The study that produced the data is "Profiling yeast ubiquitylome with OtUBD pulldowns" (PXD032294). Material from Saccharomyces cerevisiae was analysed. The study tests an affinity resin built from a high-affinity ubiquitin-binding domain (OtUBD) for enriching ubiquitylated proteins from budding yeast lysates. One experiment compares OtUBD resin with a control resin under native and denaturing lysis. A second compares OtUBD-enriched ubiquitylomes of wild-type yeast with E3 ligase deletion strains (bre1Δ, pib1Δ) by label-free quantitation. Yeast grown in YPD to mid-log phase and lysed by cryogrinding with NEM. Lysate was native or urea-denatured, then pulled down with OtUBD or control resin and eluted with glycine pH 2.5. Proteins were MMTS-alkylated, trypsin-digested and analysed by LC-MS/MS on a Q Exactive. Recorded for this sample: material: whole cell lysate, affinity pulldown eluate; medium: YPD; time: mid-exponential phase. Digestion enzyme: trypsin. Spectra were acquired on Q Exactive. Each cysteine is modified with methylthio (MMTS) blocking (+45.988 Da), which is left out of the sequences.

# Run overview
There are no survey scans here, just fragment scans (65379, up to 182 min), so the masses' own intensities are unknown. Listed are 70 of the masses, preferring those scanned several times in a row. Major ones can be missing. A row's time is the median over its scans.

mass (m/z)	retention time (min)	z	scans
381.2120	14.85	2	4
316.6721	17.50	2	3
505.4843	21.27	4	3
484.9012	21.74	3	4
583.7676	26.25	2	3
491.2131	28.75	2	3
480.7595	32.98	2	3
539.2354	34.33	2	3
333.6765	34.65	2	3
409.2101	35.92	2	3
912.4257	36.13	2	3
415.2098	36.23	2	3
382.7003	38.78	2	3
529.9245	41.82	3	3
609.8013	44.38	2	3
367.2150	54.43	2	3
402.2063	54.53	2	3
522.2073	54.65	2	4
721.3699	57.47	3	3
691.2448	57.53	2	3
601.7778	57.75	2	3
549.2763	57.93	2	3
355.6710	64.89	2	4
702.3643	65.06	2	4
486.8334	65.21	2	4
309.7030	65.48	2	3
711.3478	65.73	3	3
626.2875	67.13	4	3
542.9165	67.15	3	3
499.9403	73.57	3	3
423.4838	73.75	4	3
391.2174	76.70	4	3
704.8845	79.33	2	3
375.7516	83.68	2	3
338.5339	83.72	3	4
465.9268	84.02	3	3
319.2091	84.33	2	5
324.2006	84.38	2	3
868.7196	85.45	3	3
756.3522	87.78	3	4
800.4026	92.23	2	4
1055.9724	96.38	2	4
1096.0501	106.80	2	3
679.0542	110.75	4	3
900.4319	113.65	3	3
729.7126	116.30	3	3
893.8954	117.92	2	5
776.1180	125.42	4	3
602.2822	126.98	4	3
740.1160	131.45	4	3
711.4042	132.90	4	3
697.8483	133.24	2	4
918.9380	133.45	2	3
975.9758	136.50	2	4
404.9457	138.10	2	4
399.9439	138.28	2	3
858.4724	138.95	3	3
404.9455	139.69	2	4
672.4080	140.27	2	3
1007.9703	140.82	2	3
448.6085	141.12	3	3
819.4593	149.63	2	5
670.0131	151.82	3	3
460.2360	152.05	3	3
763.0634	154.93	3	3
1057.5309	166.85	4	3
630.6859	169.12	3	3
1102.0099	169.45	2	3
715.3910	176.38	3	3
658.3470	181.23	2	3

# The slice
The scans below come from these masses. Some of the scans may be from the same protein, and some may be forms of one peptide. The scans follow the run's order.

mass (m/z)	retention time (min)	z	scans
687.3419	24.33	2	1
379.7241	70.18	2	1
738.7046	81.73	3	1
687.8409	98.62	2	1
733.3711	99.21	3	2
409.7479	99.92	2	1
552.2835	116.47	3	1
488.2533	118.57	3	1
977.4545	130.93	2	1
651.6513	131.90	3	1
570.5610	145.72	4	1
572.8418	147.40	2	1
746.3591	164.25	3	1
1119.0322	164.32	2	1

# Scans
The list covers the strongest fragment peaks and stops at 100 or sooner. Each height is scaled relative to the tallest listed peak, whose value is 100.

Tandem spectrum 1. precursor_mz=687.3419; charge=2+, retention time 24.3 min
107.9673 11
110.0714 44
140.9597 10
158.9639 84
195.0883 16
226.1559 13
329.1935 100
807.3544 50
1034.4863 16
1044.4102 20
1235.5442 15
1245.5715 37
Matched peaks: 226.1559 [b2] | 807.3544 [y7] | 1034.4863 [y9] | 1245.5715 [y11]
Top candidate: KPNNLSSNENTR - 90%

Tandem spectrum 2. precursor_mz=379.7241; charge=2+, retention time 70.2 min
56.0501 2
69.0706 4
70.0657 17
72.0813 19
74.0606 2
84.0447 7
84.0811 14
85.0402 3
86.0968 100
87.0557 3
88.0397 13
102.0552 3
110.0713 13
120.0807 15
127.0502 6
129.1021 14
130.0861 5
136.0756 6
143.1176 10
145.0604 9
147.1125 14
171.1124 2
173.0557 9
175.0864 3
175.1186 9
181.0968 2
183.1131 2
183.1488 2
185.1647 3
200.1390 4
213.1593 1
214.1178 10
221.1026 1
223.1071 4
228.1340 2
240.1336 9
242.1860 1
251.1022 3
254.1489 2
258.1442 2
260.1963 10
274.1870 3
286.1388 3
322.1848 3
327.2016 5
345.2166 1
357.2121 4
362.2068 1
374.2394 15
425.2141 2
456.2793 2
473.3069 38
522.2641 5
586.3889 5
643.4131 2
Matched peaks: 72.0813 [imm V] | 84.0811 [imm K-NH3] | 86.0968 [imm L/I] | 87.0557 [imm N] | 88.0397 [a1] | 129.1021 [y1-H2O] | 130.0861 [y1-NH3] | 143.1176 [internal-GL-CO] | 145.0604 [a2] | 147.1125 [y1] | 171.1124 [internal-GL] | 173.0557 [b2] | 185.1647 [internal-LV-CO] | 200.1390 [internal-NL-CO] | 213.1593 [internal-LV] | 214.1178 [internal-VN] | 228.1340 [internal-NL] | 242.1860 [y2-H2O] | 258.1442 [a3] | 260.1963 [y2] | 286.1388 [b3] | 327.2016 [internal-LVN] | 357.2121 [y3-NH3] | 374.2394 [y3] | 456.2793 [y4-NH3] | 473.3069 [y4] | 586.3889 [y5] | 643.4131 [y6]
Top candidate: DGLVNLK - 99%

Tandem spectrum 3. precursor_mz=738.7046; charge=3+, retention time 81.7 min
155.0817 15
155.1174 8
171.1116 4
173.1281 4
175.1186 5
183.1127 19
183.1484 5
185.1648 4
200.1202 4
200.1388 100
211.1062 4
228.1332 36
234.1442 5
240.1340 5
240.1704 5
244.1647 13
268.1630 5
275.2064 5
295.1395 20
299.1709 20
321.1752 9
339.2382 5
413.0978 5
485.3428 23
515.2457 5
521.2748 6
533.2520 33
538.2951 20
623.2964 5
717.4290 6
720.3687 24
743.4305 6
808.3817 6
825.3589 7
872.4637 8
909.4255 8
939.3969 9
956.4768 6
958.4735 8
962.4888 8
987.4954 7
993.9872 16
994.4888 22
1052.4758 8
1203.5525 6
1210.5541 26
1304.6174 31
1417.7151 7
Matched peaks: 200.1388 [a2] | 211.1062 [b2-NH3] | 228.1332 [b2] | 275.2064 [y2] | 299.1709 [b3] | 339.2382 [internal-PIK] | 485.3428 [y4] | 743.4305 [y6] | 872.4637 [y7] | 958.4735 [y16^2] | 987.4954 [y8] | 993.9872 [y17^2] | 994.4888 [b9-NH3] | 1304.6174 [y11] | 1417.7151 [y12]
Top candidate: NLALM[+15.9949]THITTDDEEEPIKK - 99%

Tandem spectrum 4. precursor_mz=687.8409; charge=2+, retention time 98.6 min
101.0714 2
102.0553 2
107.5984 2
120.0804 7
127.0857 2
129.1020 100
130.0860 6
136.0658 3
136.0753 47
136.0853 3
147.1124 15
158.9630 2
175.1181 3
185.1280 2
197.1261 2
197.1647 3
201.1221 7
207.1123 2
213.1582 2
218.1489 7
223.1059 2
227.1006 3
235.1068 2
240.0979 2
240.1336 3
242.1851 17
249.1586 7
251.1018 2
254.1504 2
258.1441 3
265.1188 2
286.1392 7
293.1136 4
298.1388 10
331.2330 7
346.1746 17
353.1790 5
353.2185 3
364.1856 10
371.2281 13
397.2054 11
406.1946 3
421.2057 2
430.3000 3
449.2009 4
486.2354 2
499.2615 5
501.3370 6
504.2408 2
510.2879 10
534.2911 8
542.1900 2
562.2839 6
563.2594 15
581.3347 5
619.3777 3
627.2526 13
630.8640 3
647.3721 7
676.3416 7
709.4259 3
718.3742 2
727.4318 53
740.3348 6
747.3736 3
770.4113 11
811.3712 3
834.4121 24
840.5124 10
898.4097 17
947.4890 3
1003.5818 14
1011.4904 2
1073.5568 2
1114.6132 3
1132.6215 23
Matched peaks: 136.0753 [imm Y] | 175.1181 [y1] | 201.1221 [b2] | 346.1746 [b3-H2O] | 364.1856 [b3] | 406.1946 [y7^2] | 563.2594 [y5-CH4SO] | 627.2526 [y5] | 676.3416 [y6-CH4SO] | 740.3348 [y6] | 747.3736 [y7-CH4SO] | 811.3712 [y7] | 834.4121 [y8-CH4SO] | 898.4097 [y8] | 947.4890 [y9-CH4SO] | 1011.4904 [y9]
Top candidate: LSYISALGM[+15.9949]M[+15.9949]TR - 99%

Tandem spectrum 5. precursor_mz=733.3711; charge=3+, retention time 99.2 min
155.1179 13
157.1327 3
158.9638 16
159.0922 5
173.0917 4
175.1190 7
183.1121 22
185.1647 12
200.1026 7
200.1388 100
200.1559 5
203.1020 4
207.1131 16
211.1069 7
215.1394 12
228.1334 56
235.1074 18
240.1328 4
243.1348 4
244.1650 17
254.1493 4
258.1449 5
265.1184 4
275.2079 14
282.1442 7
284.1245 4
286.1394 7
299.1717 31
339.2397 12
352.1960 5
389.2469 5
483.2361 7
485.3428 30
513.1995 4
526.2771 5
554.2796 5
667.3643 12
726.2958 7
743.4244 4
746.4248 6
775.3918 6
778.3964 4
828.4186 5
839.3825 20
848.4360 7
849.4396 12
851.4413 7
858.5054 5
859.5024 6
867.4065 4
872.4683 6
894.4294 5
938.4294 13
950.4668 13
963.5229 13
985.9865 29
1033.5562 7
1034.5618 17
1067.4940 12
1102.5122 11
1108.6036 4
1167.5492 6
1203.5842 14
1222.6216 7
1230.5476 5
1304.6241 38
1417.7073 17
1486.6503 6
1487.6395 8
Compared with scan 3, the neutral mass is about 16.00 Da lighter. The peaks in common include scan 3's b2, b3, y2, y4, y6, y7, y11 and y12. Moved by the same mass, divided by the ion's charge: that scan's y16^2 to 950.4668, y17^2 to 985.9865.
Matched peaks: 200.1388 [a2] | 203.1020 [internal-TT] | 211.1069 [b2-NH3] | 215.1394 [internal-IT] | 228.1334 [b2] | 275.2079 [y2] | 282.1442 [b3-NH3] | 299.1717 [b3] | 339.2397 [internal-PIK] | 352.1960 [internal-THI] | 483.2361 [internal-LMTH] | 485.3428 [y4] | 526.2771 [b5-NH3] | 743.4244 [y6] | 828.4186 [y14^2] | 872.4683 [y7] | 950.4668 [y16^2] | 985.9865 [y17^2] | 1102.5122 [y9] | 1203.5842 [y10] | 1304.6241 [y11] | 1417.7073 [y12]
Top candidate: NLALMTHITTDDEEEPIKK - 99%

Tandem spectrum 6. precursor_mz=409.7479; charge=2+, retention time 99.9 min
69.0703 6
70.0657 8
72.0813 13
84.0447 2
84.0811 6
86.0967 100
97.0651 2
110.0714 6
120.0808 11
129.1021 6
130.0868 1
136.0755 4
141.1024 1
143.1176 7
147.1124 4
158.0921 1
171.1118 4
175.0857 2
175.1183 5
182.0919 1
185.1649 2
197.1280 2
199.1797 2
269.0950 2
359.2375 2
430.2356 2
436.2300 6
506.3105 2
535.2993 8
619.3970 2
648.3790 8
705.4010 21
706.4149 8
Matched peaks: 72.0813 [imm V] | 86.0967 [imm L/I] | 120.0808 [imm F] | 143.1176 [a2] | 158.0921 [y1-NH3] | 171.1118 [b2] | 175.1183 [y1] | 436.2300 [y3] | 535.2993 [y4] | 648.3790 [y5] | 705.4010 [y6]
Top candidate: IGLVNFR - 99%

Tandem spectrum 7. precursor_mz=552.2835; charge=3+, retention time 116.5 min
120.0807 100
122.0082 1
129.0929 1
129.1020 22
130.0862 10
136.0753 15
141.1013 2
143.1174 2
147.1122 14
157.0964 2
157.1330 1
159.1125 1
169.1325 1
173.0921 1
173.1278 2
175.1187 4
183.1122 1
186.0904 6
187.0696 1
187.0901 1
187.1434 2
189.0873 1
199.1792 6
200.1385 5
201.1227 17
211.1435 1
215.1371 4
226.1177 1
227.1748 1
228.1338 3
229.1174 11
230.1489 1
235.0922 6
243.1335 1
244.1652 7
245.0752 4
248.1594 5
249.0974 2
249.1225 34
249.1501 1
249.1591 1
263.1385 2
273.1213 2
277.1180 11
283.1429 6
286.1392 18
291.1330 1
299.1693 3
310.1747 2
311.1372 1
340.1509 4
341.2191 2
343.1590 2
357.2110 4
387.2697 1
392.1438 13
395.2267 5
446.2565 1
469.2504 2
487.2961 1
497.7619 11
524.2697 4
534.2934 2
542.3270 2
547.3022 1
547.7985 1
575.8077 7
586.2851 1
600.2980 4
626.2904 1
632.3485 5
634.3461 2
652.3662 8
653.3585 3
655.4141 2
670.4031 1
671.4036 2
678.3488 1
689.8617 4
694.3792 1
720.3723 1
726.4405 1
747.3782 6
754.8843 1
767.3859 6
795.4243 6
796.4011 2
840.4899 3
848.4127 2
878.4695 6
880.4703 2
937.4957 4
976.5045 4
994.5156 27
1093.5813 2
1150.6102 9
Matched peaks: 120.0807 [imm F] | 129.1020 [y1-H2O] | 130.0862 [y1-NH3] | 147.1122 [y1] | 157.0964 [internal-GV] | 201.1227 [internal-DL-CO] | 228.1338 [internal-GGL] | 229.1174 [internal-DL] | 230.1489 [y2-H2O] | 245.0752 [internal-ED] | 248.1594 [y2] | 249.1225 [a2] | 277.1180 [b2] | 286.1392 [internal-DLG] | 343.1590 [internal-GGLD] | 357.2110 [internal-LDK] | 392.1438 [b3] | 395.2267 [y3] | 469.2504 [y8^2] | 497.7619 [y9^2] | 524.2697 [y4] | 547.3022 [y10^2] | 575.8077 [y11^2] | 632.3485 [y12^2] | 634.3461 [y5-H2O] | 652.3662 [y5] | 689.8617 [y13^2] | 767.3859 [y6] | 880.4703 [y7] | 937.4957 [y8] | 976.5045 [y9-H2O] | 994.5156 [y9] | 1093.5813 [y10] | 1150.6102 [y11]
Top candidate: FEDLGVGGLDKEFTK - 99%

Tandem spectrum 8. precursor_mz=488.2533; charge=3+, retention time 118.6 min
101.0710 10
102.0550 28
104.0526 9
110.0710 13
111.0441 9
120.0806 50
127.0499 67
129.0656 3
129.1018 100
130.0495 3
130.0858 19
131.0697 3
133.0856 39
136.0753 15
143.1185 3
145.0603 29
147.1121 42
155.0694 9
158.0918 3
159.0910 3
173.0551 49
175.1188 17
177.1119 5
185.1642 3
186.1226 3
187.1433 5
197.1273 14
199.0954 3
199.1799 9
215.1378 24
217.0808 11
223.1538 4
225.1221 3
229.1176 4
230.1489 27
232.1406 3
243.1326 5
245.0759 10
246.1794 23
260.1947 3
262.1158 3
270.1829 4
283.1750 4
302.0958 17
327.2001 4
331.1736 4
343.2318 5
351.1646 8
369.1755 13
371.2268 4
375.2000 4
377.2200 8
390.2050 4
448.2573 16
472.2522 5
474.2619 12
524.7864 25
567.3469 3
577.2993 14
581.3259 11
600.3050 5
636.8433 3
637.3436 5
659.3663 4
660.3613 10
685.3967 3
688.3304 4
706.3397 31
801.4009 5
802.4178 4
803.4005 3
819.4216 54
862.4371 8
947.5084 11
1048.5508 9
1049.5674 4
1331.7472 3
Matched peaks: 102.0550 [imm E] | 104.0526 [imm M] | 129.1018 [y1-H2O] | 130.0858 [y1-NH3] | 145.0603 [a2] | 147.1121 [y1] | 173.0551 [b2] | 246.1794 [y2] | 302.0958 [b3] | 343.2318 [internal-ITK] | 371.2268 [internal-KLE] | 377.2200 [y3] | 448.2573 [y4] | 474.2619 [y8^2] | 524.7864 [y9^2] | 577.2993 [y5] | 581.3259 [y10^2] | 636.8433 [y11-H2O^2] | 637.3436 [y11-H2O^2 isotope] | 688.3304 [y6-H2O] | 706.3397 [y6] | 819.4216 [y7] | 947.5084 [y8] | 1048.5508 [y9]
Top candidate: GDEITKLEEAMVK - 99%

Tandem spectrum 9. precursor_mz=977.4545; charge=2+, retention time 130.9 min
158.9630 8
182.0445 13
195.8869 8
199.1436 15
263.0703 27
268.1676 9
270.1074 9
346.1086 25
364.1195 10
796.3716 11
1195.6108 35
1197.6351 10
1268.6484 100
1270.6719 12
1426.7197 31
Matched peaks: 263.0703 [b2] | 346.1086 [b3-H2O] | 364.1195 [b3] | 796.3716 [y6] | 1268.6484 [y10] | 1426.7197 [y12]
Top candidate: DM[+15.9949]TYSAPIYVDIEYTR isolated at M+1 - 90%

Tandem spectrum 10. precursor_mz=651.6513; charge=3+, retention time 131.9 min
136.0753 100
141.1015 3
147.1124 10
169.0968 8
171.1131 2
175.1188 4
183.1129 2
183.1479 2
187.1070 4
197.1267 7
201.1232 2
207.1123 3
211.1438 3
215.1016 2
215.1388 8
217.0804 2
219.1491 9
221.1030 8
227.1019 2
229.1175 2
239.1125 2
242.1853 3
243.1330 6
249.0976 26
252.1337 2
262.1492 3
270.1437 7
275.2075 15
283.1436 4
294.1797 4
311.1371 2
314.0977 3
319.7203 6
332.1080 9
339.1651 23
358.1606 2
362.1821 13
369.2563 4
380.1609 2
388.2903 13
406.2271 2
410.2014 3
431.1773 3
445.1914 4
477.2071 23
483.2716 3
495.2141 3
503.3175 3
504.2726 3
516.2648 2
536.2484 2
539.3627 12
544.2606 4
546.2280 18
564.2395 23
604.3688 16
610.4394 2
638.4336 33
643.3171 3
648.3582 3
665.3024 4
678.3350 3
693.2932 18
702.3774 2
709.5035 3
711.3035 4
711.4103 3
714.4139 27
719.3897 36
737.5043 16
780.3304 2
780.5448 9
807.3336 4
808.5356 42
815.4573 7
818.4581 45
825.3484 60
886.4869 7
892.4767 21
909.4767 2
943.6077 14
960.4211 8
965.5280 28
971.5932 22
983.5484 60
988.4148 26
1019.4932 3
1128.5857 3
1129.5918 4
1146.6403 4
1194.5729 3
Matched peaks: 136.0753 [imm Y] | 147.1124 [y1] | 187.1070 [internal-VD-CO] | 201.1232 [internal-LD-CO] | 215.1016 [internal-VD] | 217.0804 [internal-DT] | 221.1030 [a2] | 229.1175 [internal-LD] | 242.1853 [internal-LK] | 249.0976 [b2] | 275.2075 [y2] | 283.1436 [internal-YF-CO] | 311.1371 [internal-YF] | 314.0977 [internal-DTD-H2O] | 332.1080 [internal-DTD] | 362.1821 [b3] | 388.2903 [y3] | 431.1773 [internal-VDTD] | 445.1914 [internal-DTDL] | 477.2071 [b4] | 483.2716 [y8^2] | 503.3175 [y4] | 536.2484 [a5] | 546.2280 [b5-H2O] | 564.2395 [b5] | 604.3688 [y5] | 693.2932 [b6-H2O] | 711.3035 [b6] | 719.3897 [y6] | 807.3336 [b7-H2O] | 818.4581 [y7] | 825.3484 [b7] | 960.4211 [a8] | 965.5280 [y8] | 988.4148 [b8] | 1128.5857 [y9] | 1129.5918 [y9 isotope]
Top candidate: [-17.0265]-QHLDSFNYFVDTDLKK - 99%

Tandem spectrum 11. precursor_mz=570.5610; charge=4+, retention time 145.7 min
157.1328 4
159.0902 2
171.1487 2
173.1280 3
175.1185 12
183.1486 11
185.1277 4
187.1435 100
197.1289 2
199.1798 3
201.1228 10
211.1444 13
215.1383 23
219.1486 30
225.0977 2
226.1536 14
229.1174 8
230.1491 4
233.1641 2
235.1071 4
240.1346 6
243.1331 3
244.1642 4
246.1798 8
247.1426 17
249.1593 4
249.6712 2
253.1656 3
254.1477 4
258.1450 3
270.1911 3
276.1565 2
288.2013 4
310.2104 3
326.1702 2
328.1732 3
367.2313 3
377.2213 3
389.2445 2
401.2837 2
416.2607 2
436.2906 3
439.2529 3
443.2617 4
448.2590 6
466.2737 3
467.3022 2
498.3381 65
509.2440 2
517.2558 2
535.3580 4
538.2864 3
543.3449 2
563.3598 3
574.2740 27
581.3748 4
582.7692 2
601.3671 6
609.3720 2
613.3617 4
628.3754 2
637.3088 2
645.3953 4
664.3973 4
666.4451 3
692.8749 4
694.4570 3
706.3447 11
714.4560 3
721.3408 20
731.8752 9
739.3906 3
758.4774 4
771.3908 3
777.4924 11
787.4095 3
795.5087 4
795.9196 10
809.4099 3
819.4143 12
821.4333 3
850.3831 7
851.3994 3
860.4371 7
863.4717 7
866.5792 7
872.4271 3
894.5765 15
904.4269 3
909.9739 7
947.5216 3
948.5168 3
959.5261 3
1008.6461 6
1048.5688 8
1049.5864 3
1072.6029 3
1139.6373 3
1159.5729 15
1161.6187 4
Compared with scan 8, this peptide measures about 816.48 Da heavier. Recurring here: that scan's y2, y3, y4, y6, y7, y8 and y9.
Matched peaks: 187.1435 [a2] | 197.1289 [b2-H2O] | 215.1383 [b2] | 246.1798 [y2] | 377.2213 [y3] | 443.2617 [b4-H2O] | 448.2590 [y4] | 706.3447 [y6] | 731.8752 [y13^2] | 787.4095 [y14-NH3^2] | 795.9196 [y14^2] | 819.4143 [y7] | 860.4371 [y15^2] | 909.9739 [y16^2] | 947.5216 [y8] | 948.5168 [y8 isotope] | 959.5261 [y17^2] | 1048.5688 [y9]
Top candidate: TIFVVEKGDEITKLEEAMVK - 99%

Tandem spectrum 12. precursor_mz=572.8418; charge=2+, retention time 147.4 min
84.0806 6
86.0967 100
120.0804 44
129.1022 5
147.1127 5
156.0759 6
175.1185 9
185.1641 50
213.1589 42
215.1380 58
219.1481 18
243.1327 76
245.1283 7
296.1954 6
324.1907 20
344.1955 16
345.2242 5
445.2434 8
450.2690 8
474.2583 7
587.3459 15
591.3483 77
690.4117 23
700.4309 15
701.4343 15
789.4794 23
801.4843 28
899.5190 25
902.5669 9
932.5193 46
Matched peaks: 86.0967 [imm L/I] | 175.1185 [y1] | 185.1641 [a2] | 213.1589 [b2] | 215.1380 [internal-TL] | 245.1283 [internal-LM] | 344.1955 [b3] | 345.2242 [y3] | 445.2434 [b4] | 474.2583 [y4] | 587.3459 [y5] | 700.4309 [y6] | 801.4843 [y7] | 932.5193 [y8]
Top candidate: VLMTLLEGIR - 99%
Probably co-isolated: LEIVVPFVTK, charge 2, m/z 572.86; its peaks: 147.1127 [y1] | 243.1327 [b2] | 591.3483 [y5] | 690.4117 [y6] | 789.4794 [y7] | 902.5669 [y8]

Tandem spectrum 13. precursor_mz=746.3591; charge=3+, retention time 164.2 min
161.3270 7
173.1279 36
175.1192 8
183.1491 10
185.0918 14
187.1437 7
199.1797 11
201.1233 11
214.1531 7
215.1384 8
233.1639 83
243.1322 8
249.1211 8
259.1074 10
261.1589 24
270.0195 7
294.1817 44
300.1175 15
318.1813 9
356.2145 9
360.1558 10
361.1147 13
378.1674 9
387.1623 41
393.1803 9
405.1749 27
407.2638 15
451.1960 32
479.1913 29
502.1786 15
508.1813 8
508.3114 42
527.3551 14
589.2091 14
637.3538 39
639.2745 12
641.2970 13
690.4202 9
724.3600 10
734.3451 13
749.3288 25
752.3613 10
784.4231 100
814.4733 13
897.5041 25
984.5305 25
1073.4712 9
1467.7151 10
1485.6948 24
Matched peaks: 173.1279 [internal-SL-CO] | 185.0918 [internal-PS] | 187.1437 [internal-TL-CO] | 201.1233 [internal-SL] | 215.1384 [internal-TL] | 233.1639 [a2] | 261.1589 [b2] | 294.1817 [y2] | 300.1175 [internal-PSD] | 318.1813 [b3] | 360.1558 [internal-FET-H2O] | 378.1674 [internal-FET] | 407.2638 [y3] | 502.1786 [internal-PSDSD] | 508.3114 [y4] | 589.2091 [internal-PSDSDS] | 637.3538 [y5] | 639.2745 [b6] | 734.3451 [b7-H2O] | 752.3613 [b7] | 784.4231 [y6] | 897.5041 [y7] | 984.5305 [y8] | 1485.6948 [y13]
Top candidate: FLGSSM[+15.9949]LPSDSDSLFETLFK - 99%

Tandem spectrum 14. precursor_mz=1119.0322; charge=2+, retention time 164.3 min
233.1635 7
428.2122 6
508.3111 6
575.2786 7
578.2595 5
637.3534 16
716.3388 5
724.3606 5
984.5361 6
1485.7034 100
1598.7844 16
The same neutral mass as scan 13, at another charge and at about the same time. Shared peaks include scan 13's y4, y5, y8 and y13.
Matched peaks: 233.1635 [a2] | 508.3111 [y4] | 575.2786 [b6-CH4SO] | 637.3534 [y5] | 984.5361 [y8] | 1485.7034 [y13] | 1598.7844 [y14]
Top candidate: FLGSSM[+15.9949]LPSDSDSLFETLFK - 90%

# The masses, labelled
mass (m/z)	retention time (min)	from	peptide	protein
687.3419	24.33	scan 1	KPNNLSSNENTR	RDH54
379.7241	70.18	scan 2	DGLVNLK	SEC18
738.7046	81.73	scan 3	NLALM[+15.9949]THITTDDEEEPIKK	RET1
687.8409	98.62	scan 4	LSYISALGM[+15.9949]M[+15.9949]TR	RET1
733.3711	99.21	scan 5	NLALMTHITTDDEEEPIKK	RET1
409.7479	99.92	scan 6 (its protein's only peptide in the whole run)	IGLVNFR	SGT1 (rests on one peptide)
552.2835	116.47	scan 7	FEDLGVGGLDKEFTK	SEC18
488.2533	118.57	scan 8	GDEITKLEEAMVK	NIP1
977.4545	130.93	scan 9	DM[+15.9949]TYSAPIYVDIEYTR isolated at M+1	RET1
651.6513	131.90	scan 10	[-17.0265]-QHLDSFNYFVDTDLKK	RET1
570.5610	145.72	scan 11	TIFVVEKGDEITKLEEAMVK	NIP1
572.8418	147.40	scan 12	VLMTLLEGIR	RDH54
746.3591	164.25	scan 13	FLGSSM[+15.9949]LPSDSDSLFETLFK	RDH54
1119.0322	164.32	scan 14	FLGSSM[+15.9949]LPSDSDSLFETLFK	RDH54

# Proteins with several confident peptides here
- Scans 1, 12, 13 and 14: 3 peptides of DNA repair and recombination protein RDH54 (RDH54, P38086). These scans cover residues 95-106, 147-166 and 668-677 of its 958 residues.
- Scans 2 and 7: 2 peptides of Vesicular-fusion protein SEC18 (SEC18, P18759). These scans cover residues 211-217 and 236-250 of its 758 residues.
- Scans 3, 4, 5, 9 and 10: 4 peptides of DNA-directed RNA polymerase III subunit RPC2 (RET1, P22276). These scans cover residues 60-75, 122-137, 461-472 and 513-531 of its 1149 residues.
- Scans 8 and 11: 2 peptides of Eukaryotic translation initiation factor 3 subunit C (NIP1, P32497). These scans cover residues 774-793 of its 812 residues.